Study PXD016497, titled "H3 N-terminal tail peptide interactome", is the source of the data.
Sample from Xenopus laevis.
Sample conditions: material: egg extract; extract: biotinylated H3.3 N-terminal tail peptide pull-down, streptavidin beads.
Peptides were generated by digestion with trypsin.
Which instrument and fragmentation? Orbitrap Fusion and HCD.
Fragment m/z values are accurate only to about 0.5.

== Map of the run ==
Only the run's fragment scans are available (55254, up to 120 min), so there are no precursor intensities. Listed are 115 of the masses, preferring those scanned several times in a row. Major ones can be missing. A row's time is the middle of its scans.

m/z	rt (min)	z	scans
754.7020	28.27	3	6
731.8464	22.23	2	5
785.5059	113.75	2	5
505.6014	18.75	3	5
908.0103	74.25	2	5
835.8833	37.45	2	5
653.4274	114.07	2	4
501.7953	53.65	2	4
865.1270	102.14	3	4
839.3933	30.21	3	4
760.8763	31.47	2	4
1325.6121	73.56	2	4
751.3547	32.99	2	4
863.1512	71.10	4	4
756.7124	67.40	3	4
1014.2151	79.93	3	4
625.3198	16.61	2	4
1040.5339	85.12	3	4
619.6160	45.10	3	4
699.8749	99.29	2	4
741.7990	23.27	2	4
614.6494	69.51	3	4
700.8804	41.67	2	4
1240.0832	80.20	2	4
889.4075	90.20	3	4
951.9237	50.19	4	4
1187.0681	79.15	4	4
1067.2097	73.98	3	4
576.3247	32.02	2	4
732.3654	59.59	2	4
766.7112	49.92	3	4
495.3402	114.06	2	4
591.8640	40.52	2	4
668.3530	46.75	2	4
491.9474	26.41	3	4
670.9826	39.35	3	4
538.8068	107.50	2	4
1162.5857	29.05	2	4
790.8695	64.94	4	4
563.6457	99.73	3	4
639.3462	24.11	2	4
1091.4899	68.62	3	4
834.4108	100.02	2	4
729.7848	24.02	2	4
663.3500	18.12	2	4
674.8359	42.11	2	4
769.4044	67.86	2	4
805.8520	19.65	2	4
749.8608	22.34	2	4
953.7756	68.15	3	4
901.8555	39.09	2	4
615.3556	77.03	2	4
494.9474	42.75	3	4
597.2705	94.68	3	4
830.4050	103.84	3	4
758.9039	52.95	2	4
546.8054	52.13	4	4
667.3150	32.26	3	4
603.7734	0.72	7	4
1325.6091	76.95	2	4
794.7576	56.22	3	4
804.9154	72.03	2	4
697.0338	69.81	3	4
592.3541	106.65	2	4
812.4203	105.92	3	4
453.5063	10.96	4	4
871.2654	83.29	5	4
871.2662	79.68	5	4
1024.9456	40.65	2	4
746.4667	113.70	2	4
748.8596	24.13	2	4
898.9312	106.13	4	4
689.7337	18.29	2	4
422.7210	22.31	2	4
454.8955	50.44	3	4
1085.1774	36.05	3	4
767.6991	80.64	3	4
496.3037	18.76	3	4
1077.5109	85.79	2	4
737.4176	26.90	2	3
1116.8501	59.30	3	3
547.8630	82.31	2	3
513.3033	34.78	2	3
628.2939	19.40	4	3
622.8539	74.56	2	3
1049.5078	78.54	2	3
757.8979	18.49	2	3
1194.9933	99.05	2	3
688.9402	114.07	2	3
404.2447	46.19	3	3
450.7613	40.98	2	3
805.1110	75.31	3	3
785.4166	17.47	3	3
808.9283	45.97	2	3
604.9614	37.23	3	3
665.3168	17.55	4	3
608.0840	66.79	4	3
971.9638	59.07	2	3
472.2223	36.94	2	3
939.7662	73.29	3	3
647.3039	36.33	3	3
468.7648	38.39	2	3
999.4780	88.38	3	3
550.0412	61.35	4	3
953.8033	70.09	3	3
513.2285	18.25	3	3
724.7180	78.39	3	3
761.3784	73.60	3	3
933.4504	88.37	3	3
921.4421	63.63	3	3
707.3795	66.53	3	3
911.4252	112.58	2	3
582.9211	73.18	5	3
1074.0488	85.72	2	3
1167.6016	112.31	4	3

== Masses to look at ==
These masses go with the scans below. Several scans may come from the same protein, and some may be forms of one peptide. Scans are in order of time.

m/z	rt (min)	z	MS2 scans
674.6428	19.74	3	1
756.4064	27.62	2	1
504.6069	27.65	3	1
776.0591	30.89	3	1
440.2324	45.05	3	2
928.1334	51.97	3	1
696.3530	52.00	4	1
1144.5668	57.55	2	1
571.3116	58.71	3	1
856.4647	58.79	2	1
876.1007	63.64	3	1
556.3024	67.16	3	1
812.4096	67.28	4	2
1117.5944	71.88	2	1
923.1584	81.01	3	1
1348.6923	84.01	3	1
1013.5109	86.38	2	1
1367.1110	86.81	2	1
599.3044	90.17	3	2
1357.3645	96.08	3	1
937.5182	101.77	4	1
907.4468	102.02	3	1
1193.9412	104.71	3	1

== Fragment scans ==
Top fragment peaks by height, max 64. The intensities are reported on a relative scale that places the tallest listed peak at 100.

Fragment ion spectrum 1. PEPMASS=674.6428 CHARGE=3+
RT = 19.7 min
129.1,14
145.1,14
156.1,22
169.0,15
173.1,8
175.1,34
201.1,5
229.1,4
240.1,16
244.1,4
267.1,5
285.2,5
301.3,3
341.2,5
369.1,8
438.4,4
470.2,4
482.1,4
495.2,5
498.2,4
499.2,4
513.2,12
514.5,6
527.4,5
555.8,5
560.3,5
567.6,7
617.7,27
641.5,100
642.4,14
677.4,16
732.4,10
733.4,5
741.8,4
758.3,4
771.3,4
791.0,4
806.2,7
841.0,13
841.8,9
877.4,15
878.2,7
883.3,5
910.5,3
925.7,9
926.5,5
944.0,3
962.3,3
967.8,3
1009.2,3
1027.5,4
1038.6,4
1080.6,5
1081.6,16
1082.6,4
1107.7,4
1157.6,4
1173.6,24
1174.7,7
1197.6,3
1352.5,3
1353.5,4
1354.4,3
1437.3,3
Matched peaks:
ion	m/z
a2	145.1
y1	156.1
b2	173.1
y2-18	267.1
y2	285.2
b4	341.2
y4-18	495.2
b10(2+)	498.2
y4	513.2
y16(3+) or b12-18(2+)	617.7
y12-18(2+)	732.4
y6	771.3
y16(2+)	925.7
y8	1027.5
y11	1352.5
Rank 1: TAPAAEEPVEKQEEPMEH
Conf.: 0.99
Protein: a variant or close relative of Proteasome subunit alpha type (XELAEV_18024624mg, A0A974HLF3)

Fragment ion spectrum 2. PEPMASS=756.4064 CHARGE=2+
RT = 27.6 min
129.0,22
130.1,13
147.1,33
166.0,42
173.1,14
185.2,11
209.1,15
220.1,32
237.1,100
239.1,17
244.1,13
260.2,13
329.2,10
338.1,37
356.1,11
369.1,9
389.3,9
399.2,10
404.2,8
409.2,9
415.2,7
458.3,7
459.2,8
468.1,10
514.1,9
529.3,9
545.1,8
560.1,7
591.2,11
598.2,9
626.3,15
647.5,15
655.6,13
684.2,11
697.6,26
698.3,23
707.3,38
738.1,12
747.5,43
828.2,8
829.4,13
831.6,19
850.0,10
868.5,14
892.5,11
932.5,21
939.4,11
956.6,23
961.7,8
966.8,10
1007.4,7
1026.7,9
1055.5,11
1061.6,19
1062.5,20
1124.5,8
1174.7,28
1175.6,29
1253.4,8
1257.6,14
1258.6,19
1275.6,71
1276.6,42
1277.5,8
Matched peaks:
ion	m/z
y1-18	129.0
y1	147.1
a2	209.1
b2	237.1
y2	260.2
b3	338.1
y3	389.3
y13(2+)	707.3
prec-18(2+)	747.5
y8	831.6
y9	932.5
y10	1061.6
y11	1174.7
y12-18	1257.6
y12-17	1258.6
y12	1275.6
y12+i	1276.6
Rank 1: VHTLETANSGLELK
Conf.: 0.99
Protein: Keratin, type I cytoskeletal 19 (XELAEV_18045881mg, A0A974BS38) (or a close relative)

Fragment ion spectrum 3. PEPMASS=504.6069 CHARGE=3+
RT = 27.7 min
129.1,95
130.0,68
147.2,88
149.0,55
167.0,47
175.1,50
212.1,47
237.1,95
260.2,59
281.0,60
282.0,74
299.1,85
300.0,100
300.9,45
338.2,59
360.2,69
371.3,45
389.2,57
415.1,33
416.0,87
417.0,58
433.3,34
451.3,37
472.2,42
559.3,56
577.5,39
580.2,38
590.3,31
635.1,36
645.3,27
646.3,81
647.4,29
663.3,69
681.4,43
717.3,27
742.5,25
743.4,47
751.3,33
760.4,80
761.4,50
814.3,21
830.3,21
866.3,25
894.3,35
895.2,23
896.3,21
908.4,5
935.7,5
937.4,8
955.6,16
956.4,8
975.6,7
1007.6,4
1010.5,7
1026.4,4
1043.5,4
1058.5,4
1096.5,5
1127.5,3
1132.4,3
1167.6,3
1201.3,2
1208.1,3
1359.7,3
Same neutral mass as scan 2, at another charge and at about the same time. Shared peaks include scan 2's b2, b3, y1, y2 and y3.
Matched peaks:
ion	m/z
y1-18	129.1
y1	147.2
b2	237.1
y2	260.2
b3	338.2
y3	389.2
y8(2+)	416.0
b4	451.3
y5	559.3
b5	580.2
y6	646.3
y6+i	647.4
b6	681.4
y7-18	742.5
y7	760.4
y7+i	761.4
b8	866.3
b10	1010.5
y10-18	1043.5
Rank 1: VHTLETANSGLELK
Conf.: 0.99
Protein: Keratin, type I cytoskeletal 19 (XELAEV_18045881mg, A0A974BS38) (or a close relative)

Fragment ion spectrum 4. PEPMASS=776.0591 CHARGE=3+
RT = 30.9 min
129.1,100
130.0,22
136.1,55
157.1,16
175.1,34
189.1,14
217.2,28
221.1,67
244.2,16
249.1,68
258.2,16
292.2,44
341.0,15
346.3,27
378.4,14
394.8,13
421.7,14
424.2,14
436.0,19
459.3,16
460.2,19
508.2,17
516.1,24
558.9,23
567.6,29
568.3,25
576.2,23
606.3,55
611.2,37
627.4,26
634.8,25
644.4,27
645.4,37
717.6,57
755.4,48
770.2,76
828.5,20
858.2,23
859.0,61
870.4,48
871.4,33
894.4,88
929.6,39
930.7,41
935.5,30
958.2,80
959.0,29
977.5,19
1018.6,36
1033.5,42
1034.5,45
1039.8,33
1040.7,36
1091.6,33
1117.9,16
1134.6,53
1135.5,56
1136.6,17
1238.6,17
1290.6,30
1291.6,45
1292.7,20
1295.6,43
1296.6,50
Matched peaks:
ion	m/z
immonium Y	136.1
y1-18	157.1
y1	175.1
a2	221.1
b2	249.1
y6	606.3
prec-18(3+)	770.2
b8	894.4
y20(2+)	958.2
y11	1018.6
y21(2+)	1039.8
y13	1238.6
b12-18	1290.6
y14	1295.6
Rank 1: TFYKAPSVHGGYGGQGISVSSAR
Conf.: 0.90
Protein: Keratin, type I cytoskeletal 19 (XELAEV_18045881mg, A0A974BS38) (or a close relative)

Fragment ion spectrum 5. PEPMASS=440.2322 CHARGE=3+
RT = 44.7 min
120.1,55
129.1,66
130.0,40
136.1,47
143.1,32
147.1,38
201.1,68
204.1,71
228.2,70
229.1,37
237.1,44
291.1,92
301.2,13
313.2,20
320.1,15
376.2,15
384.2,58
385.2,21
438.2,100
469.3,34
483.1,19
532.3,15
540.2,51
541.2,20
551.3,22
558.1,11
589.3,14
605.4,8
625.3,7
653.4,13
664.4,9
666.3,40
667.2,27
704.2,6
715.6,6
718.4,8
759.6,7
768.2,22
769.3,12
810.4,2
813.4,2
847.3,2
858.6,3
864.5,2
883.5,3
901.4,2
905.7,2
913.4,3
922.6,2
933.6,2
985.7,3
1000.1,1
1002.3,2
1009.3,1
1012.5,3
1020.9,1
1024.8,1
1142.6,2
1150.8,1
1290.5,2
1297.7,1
Matched peaks:
ion	m/z
immonium F	120.1
y1-18	129.1
y1	147.1
y2	204.1
b2	237.1
y3	291.1
b3	384.2
b3+i	385.2
y4	438.2
b4	483.1
b5	540.2
b5+i	541.2
y5	551.3
b10(2+)	558.1
a6	625.3
b6	653.4
y6	666.3
b7	768.2
b7+i	769.3
Rank 1: VHM[+15.9949]VGIDIFSGK
Conf.: 0.99
Protein: Eukaryotic translation initiation factor 5A-1 (eif5a.L, Q7ZXG3)

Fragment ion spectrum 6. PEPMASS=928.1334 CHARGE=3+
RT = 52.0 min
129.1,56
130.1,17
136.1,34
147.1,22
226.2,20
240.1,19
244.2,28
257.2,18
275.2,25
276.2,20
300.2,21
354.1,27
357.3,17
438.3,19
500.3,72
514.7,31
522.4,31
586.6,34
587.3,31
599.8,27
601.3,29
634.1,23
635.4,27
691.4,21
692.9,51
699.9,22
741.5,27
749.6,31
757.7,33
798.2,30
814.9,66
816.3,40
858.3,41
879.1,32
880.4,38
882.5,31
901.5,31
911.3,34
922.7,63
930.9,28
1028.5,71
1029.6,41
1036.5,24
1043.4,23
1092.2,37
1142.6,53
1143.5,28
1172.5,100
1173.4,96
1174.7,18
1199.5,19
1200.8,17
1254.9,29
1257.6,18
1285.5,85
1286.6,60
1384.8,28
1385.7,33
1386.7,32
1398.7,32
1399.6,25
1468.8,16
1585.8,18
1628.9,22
Matched peaks:
ion	m/z
a1 or y1-18	129.1
immonium Y	136.1
y1	147.1
b2-18 or b4(2+)	240.1
y2-18	257.2
y2	275.2
y4	500.3
b9(2+)	522.4
b10(2+)	586.6
y11(2+)	599.8
y5	601.3
y13(2+)	692.9
b12(2+)	699.9
y14(2+)	749.6
y7	858.3
b8	880.4
y9	1028.5
y9+i	1029.6
y19-17(2+) or y19-18(2+)	1036.5
b9	1043.4
b10	1172.5
b23(2+)	1254.9
a11	1257.6
b11	1285.5
b11+i	1286.6
y13	1384.8
b12	1398.7
b12+i	1399.6
Rank 1: RTGYESGEYEILGEGLGIKETPQQK
Conf.: 0.99
Protein: Dynactin subunit 2-B (dctn2-b, Q6IRB3)

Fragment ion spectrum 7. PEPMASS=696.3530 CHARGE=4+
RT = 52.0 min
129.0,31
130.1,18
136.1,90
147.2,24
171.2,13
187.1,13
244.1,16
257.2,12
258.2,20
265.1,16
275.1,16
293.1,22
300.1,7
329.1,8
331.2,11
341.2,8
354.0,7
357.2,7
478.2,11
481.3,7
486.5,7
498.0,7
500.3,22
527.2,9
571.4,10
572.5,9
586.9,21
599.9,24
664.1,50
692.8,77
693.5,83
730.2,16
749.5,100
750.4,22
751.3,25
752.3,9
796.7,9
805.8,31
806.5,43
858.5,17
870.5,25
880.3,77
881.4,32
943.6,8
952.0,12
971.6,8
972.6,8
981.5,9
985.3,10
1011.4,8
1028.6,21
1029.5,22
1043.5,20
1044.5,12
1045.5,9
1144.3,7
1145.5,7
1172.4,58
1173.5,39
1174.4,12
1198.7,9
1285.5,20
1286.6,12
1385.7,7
Same neutral mass as scan 6, in a different charge state and at about the same time. Shared peaks include that scan's y1, y2, y4, y7, y9, y11(2+), y13(2+) and y14(2+).
Matched peaks:
ion	m/z
a1 or y1-18	129.0
immonium Y	136.1
y1	147.2
y2-18	257.2
b2	258.2
y2	275.1
b4	478.2
y8(2+)	486.5
y4	500.3
y10(2+)	571.4
b10(2+)	586.9
y11(2+)	599.9
y12(2+)	664.1
y13(2+)	692.8
y14(2+)	749.5
b7	751.3
b7+i	752.3
y15(2+)	805.8
y7	858.5
y16(2+)	870.5
b8	880.3
b8+i	881.4
y17(2+)	952.0
y8	971.6
y9-17	1011.4
y9	1028.6
b9	1043.5
b9+i	1044.5
y21-18(2+)	1144.3
b10	1172.4
b10+i	1173.5
y11	1198.7
b11	1285.5
b11+i	1286.6
Rank 1: RTGYESGEYEILGEGLGIKETPQQK
Conf.: 0.99
Protein: Dynactin subunit 2-B (dctn2-b, Q6IRB3)

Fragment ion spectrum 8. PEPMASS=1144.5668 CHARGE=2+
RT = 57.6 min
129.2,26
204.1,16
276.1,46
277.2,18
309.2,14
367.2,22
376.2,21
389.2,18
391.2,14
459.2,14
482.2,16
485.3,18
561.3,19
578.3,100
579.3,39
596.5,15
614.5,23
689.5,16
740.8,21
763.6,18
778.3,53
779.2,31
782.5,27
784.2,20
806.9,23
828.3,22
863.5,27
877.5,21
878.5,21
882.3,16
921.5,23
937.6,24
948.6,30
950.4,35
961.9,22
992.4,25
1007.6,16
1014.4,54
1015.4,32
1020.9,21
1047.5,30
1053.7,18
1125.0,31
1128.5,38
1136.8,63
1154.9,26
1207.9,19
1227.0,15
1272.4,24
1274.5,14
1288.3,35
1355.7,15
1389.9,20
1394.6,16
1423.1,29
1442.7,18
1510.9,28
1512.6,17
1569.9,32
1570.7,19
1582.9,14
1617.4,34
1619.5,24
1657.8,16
Matched peaks:
ion	m/z
b2 or y1-18	129.2
y2	204.1
b3	276.1
y3	367.2
b4	389.2
y5-17	561.3
y5	578.3
y5+i	579.3
y7	778.3
y7+i	779.2
y8	877.5
y17(2+)	950.4
y9	1014.4
y9+i	1015.4
b10	1047.5
b12	1274.5
b13-17	1394.6
b14	1510.9
y14	1569.9
y14+i	1570.7
Rank 1: GAFIDQSQSLNIHVAEPNYGK
Conf.: 0.99
Protein: Ribonucleoside-diphosphate reductase (rrm1.S, A0A8J1MGU0)

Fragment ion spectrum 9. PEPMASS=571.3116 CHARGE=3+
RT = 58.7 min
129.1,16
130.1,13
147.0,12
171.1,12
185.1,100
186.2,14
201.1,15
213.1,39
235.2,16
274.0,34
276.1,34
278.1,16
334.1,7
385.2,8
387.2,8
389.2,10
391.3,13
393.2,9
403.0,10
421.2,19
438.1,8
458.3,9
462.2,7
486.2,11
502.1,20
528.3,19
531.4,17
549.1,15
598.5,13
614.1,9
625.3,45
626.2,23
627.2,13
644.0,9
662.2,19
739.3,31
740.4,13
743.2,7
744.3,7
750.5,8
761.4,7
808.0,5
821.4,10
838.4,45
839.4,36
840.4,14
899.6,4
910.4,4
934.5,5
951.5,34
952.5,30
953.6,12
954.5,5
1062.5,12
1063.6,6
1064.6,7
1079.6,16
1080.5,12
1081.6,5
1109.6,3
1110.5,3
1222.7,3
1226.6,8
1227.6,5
Matched peaks:
ion	m/z
y1-18	129.1
y1	147.0
a2	185.1
b2	213.1
y2	278.1
y3	391.3
a5	458.3
b5	486.2
y4	528.3
y10(2+)	614.1
y5	625.3
y5+i	626.2
y6	739.3
y6+i	740.4
y13(2+)	750.5
b7	761.4
y7-17	821.4
y7	838.4
y8-17	934.5
y8	951.5
y9-17	1062.5
y9-17+i	1063.6
y9	1079.6
y9+i	1080.5
y10	1226.6
y10+i	1227.6
Rank 1: VLSGEFQIVNPHLMK
Conf.: 0.99
Protein: Ribonucleoside-diphosphate reductase (rrm1.S, A0A8J1MGU0)

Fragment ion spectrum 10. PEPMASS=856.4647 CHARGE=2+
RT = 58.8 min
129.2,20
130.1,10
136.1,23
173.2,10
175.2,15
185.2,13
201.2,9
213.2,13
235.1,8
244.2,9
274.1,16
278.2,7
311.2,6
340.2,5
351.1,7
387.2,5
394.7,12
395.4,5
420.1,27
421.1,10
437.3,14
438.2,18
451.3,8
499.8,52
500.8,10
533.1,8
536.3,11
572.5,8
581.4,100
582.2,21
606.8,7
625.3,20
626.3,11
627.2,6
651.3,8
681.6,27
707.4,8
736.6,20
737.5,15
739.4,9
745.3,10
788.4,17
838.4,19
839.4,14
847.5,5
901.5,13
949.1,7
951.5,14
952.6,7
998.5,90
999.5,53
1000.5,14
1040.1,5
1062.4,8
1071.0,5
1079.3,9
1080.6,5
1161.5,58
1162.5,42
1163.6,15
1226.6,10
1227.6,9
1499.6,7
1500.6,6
The same neutral mass as scan 9, at another charge and at about the same time. Recurring here: that scan's b2, y2, y5, y6, y7, y8, y9 and y10.
Matched peaks:
ion	m/z
y1-18	129.2
a2	185.2
b2	213.2
y2	278.2
b4-17	340.2
y5	625.3
y6	739.4
y7	838.4
prec-18(2+)	847.5
y8	951.5
y8+i	952.6
y9	1079.3
y10	1226.6
y10+i	1227.6
y13	1499.6
y13+i	1500.6
Rank 1: VLSGEFQIVNPHLMK
Conf.: 0.90
Protein: Ribonucleoside-diphosphate reductase (rrm1.S, A0A8J1MGU0)

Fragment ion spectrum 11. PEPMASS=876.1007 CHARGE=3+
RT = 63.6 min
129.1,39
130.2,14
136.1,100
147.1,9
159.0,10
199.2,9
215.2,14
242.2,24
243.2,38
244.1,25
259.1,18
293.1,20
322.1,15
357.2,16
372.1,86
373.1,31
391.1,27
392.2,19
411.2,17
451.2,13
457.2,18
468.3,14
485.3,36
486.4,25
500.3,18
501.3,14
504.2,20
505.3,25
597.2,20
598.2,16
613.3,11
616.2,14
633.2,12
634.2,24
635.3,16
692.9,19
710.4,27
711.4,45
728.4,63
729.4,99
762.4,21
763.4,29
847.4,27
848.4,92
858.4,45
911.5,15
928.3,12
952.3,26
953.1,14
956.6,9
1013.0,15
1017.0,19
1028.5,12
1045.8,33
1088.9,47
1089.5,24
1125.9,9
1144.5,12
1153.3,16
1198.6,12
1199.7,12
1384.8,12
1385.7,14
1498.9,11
Against scan 6, this peptide measures about 156.10 Da lighter. The peaks in common include scan 6's y1, y4, y7, y9, y13 and y13(2+).
Matched peaks:
ion	m/z
y1-18	129.1
immonium Y	136.1
y1	147.1
b2	159.0
b3	322.1
b4	451.2
y4	500.3
y13(2+)	692.9
y7	858.4
y17(2+)	952.3
y9	1028.5
y20(2+)	1088.9
y21(2+)	1153.3
y11	1198.6
y13	1384.8
Rank 1: TGYESGEYEILGEGLGIKETPQQK
Conf.: 0.98
Protein: Dynactin subunit 2-B (dctn2-b, Q6IRB3)

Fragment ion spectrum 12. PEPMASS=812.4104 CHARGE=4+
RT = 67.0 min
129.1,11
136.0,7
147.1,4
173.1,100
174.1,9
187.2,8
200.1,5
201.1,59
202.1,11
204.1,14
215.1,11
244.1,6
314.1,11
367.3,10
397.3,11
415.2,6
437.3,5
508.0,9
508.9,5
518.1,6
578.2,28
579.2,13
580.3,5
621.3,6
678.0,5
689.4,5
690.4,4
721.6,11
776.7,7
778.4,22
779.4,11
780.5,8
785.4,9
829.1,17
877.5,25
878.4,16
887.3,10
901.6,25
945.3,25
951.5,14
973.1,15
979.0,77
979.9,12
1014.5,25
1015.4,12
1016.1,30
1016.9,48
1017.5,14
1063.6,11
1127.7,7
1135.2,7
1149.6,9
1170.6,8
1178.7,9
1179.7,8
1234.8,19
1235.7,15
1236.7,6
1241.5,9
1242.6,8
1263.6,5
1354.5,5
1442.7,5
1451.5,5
Compared with scan 8, this peptide measures about 958.49 Da heavier. Shared peaks include scan 8's y2, y3, y5, y7 and y9.
Matched peaks:
ion	m/z
y1-18	129.1
immonium Y	136.0
y1	147.1
a2	173.1
y2-17	187.2
b2	201.1
y2	204.1
b3	314.1
y3	367.3
b4-18	397.3
b4	415.2
y5	578.2
y5+i	579.2
y11(2+)	621.3
y12(2+)	678.0
y6-18	689.4
y13(2+)	721.6
y7	778.4
y7+i	779.4
b8-18 or y14(2+)	785.4
y15(2+)	829.1
y8 or y24(3+)	877.5
y9	1014.5
y9+i	1015.4
y28(3+)	1016.1
y10	1127.7
y11	1241.5
y11+i	1242.6
y12	1354.5
Rank 1: TVITMAADRGAFIDQSQSLNIHVAEPNYGK
Conf.: 0.99
Protein: Ribonucleoside-diphosphate reductase (rrm1.S, A0A8J1MGU0)

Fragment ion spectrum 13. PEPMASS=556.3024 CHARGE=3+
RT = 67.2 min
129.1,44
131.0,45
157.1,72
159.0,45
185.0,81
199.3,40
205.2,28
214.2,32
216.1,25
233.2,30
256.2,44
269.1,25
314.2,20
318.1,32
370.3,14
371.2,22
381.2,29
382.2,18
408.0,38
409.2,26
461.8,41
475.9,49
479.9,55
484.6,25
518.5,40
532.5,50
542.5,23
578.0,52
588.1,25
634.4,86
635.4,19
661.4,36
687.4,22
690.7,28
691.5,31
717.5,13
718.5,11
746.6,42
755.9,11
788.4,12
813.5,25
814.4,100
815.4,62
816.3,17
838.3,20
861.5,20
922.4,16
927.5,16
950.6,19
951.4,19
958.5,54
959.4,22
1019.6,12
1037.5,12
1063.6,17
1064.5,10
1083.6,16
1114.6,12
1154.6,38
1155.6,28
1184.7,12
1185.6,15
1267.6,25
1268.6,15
Matched peaks:
ion	m/z
a2	131.0
y1	205.2
b3-18	269.1
y2	318.1
y8(2+)	542.5
y9(2+)	578.0
y10(2+)	634.4
y11(2+)	690.7
y8	1083.6
y9	1154.6
y9+i	1155.6
y10	1267.6
y10+i	1268.6
Rank 1: ASQIIAEIRETHLW
Conf.: 0.90
Protein: Dynamin-1-like protein (dnm1l.L, A0A8J1MGP2)

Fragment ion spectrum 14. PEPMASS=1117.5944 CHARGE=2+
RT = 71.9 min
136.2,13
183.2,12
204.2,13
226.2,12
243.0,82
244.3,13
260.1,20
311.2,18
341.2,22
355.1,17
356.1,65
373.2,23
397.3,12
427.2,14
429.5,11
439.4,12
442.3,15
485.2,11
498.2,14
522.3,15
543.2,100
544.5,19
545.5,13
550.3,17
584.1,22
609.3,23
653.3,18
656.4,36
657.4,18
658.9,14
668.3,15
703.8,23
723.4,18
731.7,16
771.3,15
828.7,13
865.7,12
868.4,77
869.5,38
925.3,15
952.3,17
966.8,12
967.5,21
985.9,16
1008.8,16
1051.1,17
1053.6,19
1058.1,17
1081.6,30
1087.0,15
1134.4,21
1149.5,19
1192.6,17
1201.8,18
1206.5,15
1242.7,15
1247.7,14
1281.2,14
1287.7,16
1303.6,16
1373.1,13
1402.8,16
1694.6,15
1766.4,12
Matched peaks:
ion	m/z
b2	243.0
y2	260.1
b3	356.1
b5-18	522.3
y5	543.2
y6	656.4
y6+i	657.4
y7	771.3
y8	868.4
y8+i	869.5
y9	967.5
y10	1081.6
y11-17	1192.6
Rank 1: NQIIANNGSIQNVPDIPADLK
Conf.: 0.99
Protein: Ribonucleoside-diphosphate reductase (rrm1.S, A0A8J1MGU0)

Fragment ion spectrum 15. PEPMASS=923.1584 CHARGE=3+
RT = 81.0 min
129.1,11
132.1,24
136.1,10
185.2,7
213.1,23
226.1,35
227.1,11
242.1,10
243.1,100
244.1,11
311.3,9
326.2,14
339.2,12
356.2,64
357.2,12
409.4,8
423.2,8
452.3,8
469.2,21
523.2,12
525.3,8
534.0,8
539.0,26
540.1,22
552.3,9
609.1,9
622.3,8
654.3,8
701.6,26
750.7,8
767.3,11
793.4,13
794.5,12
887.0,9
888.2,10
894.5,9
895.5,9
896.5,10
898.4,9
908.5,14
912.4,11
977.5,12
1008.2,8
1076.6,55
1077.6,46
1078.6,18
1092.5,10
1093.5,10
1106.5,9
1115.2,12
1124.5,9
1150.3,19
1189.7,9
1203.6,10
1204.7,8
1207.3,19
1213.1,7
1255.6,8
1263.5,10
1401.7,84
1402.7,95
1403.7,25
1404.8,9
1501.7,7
Against scan 14, the neutral mass is about 533.28 Da heavier. Recurring here: scan 14's b2 and b3. Moved by the same mass: scan 14's y2 to 793.4 (y6 here), y5 to 1076.6 (y9 here), y6 to 1189.7 (y10 here), y8 to 1401.7 (y12 here).
Matched peaks:
ion	m/z
y1-18	129.1
immonium Y	136.1
b2-17 or b4-18(2+)	226.1
b2	243.1
b3-17	339.2
b3	356.2
b3+i	357.2
y3	423.2
b4-17	452.3
b4	469.2
b5-17	523.2
y9(2+) or y14(3+)	539.0
y4	552.3
b6	654.3
y12(2+)	701.6
y13(2+)	750.7
y21(3+)	767.3
y6	793.4
b9-18	894.5
y7	908.5
b9	912.4
y9	1076.6
y9+i	1077.6
y21(2+)	1150.3
y10	1189.7
y23(2+)	1263.5
y12	1401.7
Rank 1: NQIIANNGSIQNVPDIPADLKELYK
Conf.: 0.99
Protein: Ribonucleoside-diphosphate reductase (rrm1.S, A0A8J1MGU0)

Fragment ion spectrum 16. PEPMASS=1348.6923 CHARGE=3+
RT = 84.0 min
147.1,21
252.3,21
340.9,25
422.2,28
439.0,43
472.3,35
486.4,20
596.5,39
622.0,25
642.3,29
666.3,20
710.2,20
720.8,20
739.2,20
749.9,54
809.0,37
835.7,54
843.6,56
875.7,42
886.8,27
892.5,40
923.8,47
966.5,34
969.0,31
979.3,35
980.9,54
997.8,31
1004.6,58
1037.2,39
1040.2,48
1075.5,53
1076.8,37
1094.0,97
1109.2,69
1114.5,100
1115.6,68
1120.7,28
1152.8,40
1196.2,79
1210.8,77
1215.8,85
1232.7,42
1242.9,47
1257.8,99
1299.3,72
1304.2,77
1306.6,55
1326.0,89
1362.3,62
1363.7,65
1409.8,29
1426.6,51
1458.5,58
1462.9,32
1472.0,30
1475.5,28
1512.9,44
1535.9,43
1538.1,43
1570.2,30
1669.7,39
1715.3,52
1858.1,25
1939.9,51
Matched peaks:
ion	m/z
y3-17	422.2
y3	439.0
y5	666.3
b19(2+)	980.9
b9	1004.6
b20(2+)	1037.2
b10	1075.5
b21(2+)	1094.0
y9	1114.5
y9+i	1115.6
b32-18(3+)	1120.7
y16	1858.1
Rank 1: HGIRNSLLLAPMPTASTAQILGNNESIEPYTSNIYTR at M+1
Conf.: 0.50
Alternative assignments: HGIRN[+0.9840]SLLLAPMPTASTAQILGNNESIEPYTSNIYTR (confidence 0.30)
A deamidated peptide is hard to tell from a heavier isotope of the unmodified one.
Protein: Ribonucleoside-diphosphate reductase (rrm1.S, A0A8J1MGU0), if the peptide is right

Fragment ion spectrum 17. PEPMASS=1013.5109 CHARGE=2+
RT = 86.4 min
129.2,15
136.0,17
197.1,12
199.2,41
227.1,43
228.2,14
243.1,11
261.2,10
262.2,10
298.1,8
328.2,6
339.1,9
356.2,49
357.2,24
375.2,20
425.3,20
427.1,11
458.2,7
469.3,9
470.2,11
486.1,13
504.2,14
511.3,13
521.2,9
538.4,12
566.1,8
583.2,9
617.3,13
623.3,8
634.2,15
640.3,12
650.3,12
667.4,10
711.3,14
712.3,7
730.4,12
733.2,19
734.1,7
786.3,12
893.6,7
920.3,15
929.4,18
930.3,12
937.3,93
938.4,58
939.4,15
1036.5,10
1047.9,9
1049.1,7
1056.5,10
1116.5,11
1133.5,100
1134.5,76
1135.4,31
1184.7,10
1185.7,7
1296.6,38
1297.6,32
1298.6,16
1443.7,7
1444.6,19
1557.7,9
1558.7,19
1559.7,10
Matched peaks:
ion	m/z
immonium Y	136.0
a2	199.2
b2	227.1
y2-18	243.1
y2	261.2
a3	328.2
b3	356.2
b4	469.3
y4	511.3
b5	583.2
y5-17	623.3
y5	640.3
y6	711.3
y6+i	712.3
b6	730.4
b7	893.6
y8-17	920.3
y8	937.3
y8+i	938.4
y9	1036.5
y10-17	1116.5
y10	1133.5
y10+i	1134.5
y11	1296.6
y11+i	1297.6
y12	1443.7
y13	1557.7
Rank 1: IIEINFYPVPEAEYSNK
Conf.: 0.99
Protein: Ribonucleoside-diphosphate reductase (rrm1.S, A0A8J1MGU0)

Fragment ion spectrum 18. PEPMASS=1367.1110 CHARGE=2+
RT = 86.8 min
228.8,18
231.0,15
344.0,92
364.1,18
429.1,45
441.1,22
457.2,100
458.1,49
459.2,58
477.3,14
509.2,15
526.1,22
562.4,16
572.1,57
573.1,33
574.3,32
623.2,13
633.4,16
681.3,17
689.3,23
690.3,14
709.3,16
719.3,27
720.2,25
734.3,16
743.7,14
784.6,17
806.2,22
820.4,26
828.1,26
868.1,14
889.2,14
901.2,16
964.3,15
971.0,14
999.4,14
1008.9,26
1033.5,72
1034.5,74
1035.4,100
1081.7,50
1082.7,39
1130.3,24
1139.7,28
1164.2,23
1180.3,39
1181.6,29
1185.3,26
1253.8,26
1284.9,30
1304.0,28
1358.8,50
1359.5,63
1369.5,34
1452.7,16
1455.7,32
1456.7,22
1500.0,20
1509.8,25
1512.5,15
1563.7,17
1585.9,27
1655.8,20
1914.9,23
Matched peaks:
ion	m/z
b3	344.0
a4	429.1
b4	457.2
b5	572.1
b6	719.3
b7	820.4
y16(2+)	828.1
b8-18	889.2
b9	964.3
y9	1033.5
y21(2+)	1081.7
y13	1455.7
y13+i	1456.7
Rank 1: [+42.0106]-ADDIDFTSGDAGASSTFPMQCSALRK
Conf.: 0.99
Protein: Eukaryotic translation initiation factor 5A-1 (eif5a.L, Q7ZXG3)

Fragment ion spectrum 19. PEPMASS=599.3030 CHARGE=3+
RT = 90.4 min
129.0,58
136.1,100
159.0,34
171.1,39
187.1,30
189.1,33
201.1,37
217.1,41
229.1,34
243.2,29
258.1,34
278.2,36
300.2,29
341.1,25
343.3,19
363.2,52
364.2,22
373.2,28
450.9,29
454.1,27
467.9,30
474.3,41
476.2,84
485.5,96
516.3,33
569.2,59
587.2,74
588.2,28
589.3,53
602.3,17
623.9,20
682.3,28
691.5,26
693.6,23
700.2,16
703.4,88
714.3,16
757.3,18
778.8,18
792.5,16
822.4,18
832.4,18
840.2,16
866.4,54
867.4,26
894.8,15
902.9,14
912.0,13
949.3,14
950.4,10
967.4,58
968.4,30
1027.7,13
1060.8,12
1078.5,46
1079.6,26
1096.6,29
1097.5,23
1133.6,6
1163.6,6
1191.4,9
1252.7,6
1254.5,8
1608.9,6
Matched peaks:
ion	m/z
y1-18	129.0
immonium Y	136.1
a2	189.1
b2	217.1
y3	363.2
y4	476.2
b5	516.3
b6-18	569.2
b6	587.2
b6+i	588.2
y5	589.3
b7-18	682.3
b7	700.2
y6	703.4
y7	866.4
y7+i	867.4
y8	967.4
y8+i	968.4
y9	1096.6
y9+i	1097.5
Rank 1: TDIDAAIETYNLLSEK
Conf.: 0.99
Protein: Ribonucleoside-diphosphate reductase (rrm1.S, A0A8J1MGU0)

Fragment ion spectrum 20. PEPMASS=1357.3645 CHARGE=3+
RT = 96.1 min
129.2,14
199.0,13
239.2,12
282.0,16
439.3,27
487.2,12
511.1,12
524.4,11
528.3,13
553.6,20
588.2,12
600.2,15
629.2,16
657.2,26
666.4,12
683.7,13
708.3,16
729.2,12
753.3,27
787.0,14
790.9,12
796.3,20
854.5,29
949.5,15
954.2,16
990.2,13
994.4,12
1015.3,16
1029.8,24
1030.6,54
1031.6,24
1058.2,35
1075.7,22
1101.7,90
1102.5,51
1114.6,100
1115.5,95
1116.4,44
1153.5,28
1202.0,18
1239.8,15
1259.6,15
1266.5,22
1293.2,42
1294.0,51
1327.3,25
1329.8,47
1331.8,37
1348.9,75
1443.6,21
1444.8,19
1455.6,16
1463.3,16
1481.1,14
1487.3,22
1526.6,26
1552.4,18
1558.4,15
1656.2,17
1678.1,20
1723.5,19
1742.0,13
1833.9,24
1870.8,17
Matched peaks:
ion	m/z
y3	439.3
b11(2+)	600.2
y5	666.4
y6	753.3
y13(2+)	787.0
y7	854.5
b9	1030.6
b9+i	1031.6
b10	1101.7
b10+i	1102.5
y9	1114.6
b12	1329.8
y12	1443.6
Rank 1: YGIRNSLLLAPMPTASTAQILGNNESIEPYTSNIYTR at M+1
Conf.: 0.90
Protein: a variant or close relative of Ribonucleoside-diphosphate reductase (rrm1.S, A0A8J1MGU0)

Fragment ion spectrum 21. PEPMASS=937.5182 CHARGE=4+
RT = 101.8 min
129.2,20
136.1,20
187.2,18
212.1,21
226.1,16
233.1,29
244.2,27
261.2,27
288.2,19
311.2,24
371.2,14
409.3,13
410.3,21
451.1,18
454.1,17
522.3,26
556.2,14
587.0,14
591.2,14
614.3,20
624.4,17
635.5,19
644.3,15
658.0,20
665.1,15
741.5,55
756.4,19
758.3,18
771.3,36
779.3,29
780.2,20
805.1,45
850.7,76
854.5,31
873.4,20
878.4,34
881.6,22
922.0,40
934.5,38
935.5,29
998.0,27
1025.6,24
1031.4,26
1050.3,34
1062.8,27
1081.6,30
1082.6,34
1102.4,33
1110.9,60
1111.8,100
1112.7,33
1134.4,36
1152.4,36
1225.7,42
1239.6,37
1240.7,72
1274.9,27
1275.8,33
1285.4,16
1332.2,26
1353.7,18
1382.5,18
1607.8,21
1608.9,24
Matched peaks:
ion	m/z
a2	233.1
b2	261.2
y2	288.2
y9(2+)	556.2
y20(3+)	741.5
y13(2+)	756.4
y6	771.3
y21(3+)	779.3
y14(2+)	805.1
y23(3+)	850.7
y15(2+) or b8-17	854.5
y25(3+)	922.0
y18-18(2+)	1025.6
y9 or y20(2+)	1111.8
y22(2+)	1225.7
y10	1240.7
y25(2+)	1382.5
y14	1608.9
Rank 1: IFSPNVVNLTLVDLPGMTKVPVGDQ[+0.9840]PKDIEIQIR
Conf.: 0.70
Alternative assignments: IFSPNVVNLTLVDLPGMTKVPVGDQPKDIEIQ[+0.9840]IR (confidence 0.10); IFSPNVVNLTLVDLPGMTKVPVGDQPKDIEIQIR at M+1 (confidence 0.10)
Protein: Dynamin-1-like protein (dnm1l.L, A0A8J1MGP2)

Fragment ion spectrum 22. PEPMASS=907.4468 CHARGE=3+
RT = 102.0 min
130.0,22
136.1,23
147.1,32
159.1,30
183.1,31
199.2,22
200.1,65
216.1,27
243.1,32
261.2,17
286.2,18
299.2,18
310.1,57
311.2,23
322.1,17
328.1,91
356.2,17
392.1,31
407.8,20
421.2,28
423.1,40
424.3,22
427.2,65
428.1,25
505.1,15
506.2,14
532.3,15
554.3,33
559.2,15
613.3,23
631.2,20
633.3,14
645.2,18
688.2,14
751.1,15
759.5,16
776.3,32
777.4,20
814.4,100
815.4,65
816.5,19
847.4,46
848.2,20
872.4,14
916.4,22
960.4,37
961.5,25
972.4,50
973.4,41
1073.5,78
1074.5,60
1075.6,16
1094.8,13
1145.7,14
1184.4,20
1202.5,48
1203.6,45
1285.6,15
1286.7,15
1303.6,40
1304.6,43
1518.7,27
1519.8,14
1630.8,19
Matched peaks:
ion	m/z
y1-17	130.0
immonium Y	136.1
y1	147.1
immonium W	159.1
b2	200.1
y2	310.1
b3	328.1
y6(2+)	407.8
y3	423.1
b4	427.2
b4+i	428.1
y4	554.3
b5	613.3
b11(2+)	645.2
b6	776.3
b6+i	777.4
y6	814.4
y6+i	815.4
b7	847.4
b7+i	848.2
b8	960.4
b8+i	961.5
y8	972.4
y9	1073.5
y9+i	1074.5
y10-18 or b10-18	1184.4
y10 or b10	1202.5
y11-18	1285.6
y11-18+i	1286.7
y11	1303.6
y13 or b13	1518.7
b14-17 or y14-17	1630.8
Rank 1: AQQVWYAIIESQTETGTPYMLYK
Conf.: 0.99
Protein: Ribonucleoside-diphosphate reductase (rrm1.S, A0A8J1MGU0)

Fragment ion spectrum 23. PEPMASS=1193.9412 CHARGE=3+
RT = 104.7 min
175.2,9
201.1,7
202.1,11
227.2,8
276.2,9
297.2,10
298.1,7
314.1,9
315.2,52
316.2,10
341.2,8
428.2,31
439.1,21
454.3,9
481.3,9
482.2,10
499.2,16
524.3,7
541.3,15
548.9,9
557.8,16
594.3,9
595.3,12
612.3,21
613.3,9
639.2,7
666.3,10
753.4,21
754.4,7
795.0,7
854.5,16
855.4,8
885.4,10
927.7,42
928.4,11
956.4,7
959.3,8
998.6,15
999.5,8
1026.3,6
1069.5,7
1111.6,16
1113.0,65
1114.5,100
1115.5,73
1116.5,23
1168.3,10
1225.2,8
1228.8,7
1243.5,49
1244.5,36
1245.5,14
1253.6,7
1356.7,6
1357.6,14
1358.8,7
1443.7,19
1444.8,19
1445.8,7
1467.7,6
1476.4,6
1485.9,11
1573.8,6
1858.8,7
Matched peaks:
ion	m/z
y1	175.2
b2	202.1
y2	276.2
b3-18	297.2
b3	315.2
b4	428.2
y3	439.1
b5-17	524.3
b5	541.3
y9(2+)	557.8
b6-18	594.3
b6-17	595.3
b6	612.3
b6+i	613.3
y5	666.3
y6	753.4
y6+i	754.4
y7	854.5
y7+i	855.4
b22(2+)	1113.0
y9	1114.5
y9+i	1115.5
y10	1243.5
y10+i	1244.5
y11	1356.7
y12	1443.7
y12+i	1444.8
Rank 1: NSLLLAPMPTASTAQILGNNESIEPYTSNIYTR
Conf.: 0.90
Protein: Ribonucleoside-diphosphate reductase (rrm1.S, A0A8J1MGU0)

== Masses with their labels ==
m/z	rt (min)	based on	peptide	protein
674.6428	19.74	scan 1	TAPAAEEPVEKQEEPMEH	a variant or close relative of Proteasome subunit alpha type (A0A974HLF3)
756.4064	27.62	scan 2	VHTLETANSGLELK	Keratin, type I cytoskeletal 19 (A0A974BS38) (or a close relative)
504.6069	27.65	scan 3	VHTLETANSGLELK	Keratin, type I cytoskeletal 19 (A0A974BS38) (or a close relative)
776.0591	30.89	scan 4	TFYKAPSVHGGYGGQGISVSSAR	Keratin, type I cytoskeletal 19 (A0A974BS38) (or a close relative)
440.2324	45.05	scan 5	VHM[+15.9949]VGIDIFSGK	eif5a.L
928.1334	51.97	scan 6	RTGYESGEYEILGEGLGIKETPQQK	dctn2-b
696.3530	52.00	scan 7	RTGYESGEYEILGEGLGIKETPQQK	dctn2-b
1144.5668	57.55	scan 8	GAFIDQSQSLNIHVAEPNYGK	rrm1.S
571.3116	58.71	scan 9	VLSGEFQIVNPHLMK	rrm1.S
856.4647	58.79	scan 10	VLSGEFQIVNPHLMK	rrm1.S
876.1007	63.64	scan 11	TGYESGEYEILGEGLGIKETPQQK	dctn2-b
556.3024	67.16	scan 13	ASQIIAEIRETHLW	dnm1l.L
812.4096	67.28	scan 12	TVITMAADRGAFIDQSQSLNIHVAEPNYGK	rrm1.S
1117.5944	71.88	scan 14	NQIIANNGSIQNVPDIPADLK	rrm1.S
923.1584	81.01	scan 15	NQIIANNGSIQNVPDIPADLKELYK	rrm1.S
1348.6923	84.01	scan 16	HGIRNSLLLAPMPTASTAQILGNNESIEPYTSNIYTR at M+1 (uncertain)	rrm1.S, if the peptide is right
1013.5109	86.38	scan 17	IIEINFYPVPEAEYSNK	rrm1.S
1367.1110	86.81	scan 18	[+42.0106]-ADDIDFTSGDAGASSTFPMQCSALRK	eif5a.L
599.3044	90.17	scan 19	TDIDAAIETYNLLSEK	rrm1.S
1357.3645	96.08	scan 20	YGIRNSLLLAPMPTASTAQILGNNESIEPYTSNIYTR at M+1	a variant or close relative of rrm1.S
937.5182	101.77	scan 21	IFSPNVVNLTLVDLPGMTKVPVGDQ[+0.9840]PKDIEIQIR (modification uncertain)	dnm1l.L
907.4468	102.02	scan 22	AQQVWYAIIESQTETGTPYMLYK	rrm1.S
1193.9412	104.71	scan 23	NSLLLAPMPTASTAQILGNNESIEPYTSNIYTR	rrm1.S

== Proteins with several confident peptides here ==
- Scans 2, 3 and 4: 2 peptides of Keratin, type I cytoskeletal 19 (XELAEV_18045881mg, A0A974BS38). These scans cover residues 27-49 and 142-155 of its 434 residues.
- Scans 5 and 18: 2 peptides of Eukaryotic translation initiation factor 5A-1 (eif5a.L, Q7ZXG3). These scans cover residues 2-27 and 56-67 of its 154 residues.
- Scans 6, 7 and 11: 2 peptides of Dynactin subunit 2-B (dctn2-b, Q6IRB3). These scans cover residues 78-102 of its 403 residues.
- Scans 8, 9, 10, 12, 14, 15, 17, 19, 20, 22 and 23: 10 peptides of Ribonucleoside-diphosphate reductase (rrm1.S, A0A8J1MGU0) or of its close relatives. Scan 16 may belong here too.
- Scans 13 and 21: 2 peptides of Dynamin-1-like protein (dnm1l.L, A0A8J1MGP2). These scans cover residues 147-180 and 721-734 of its 734 residues.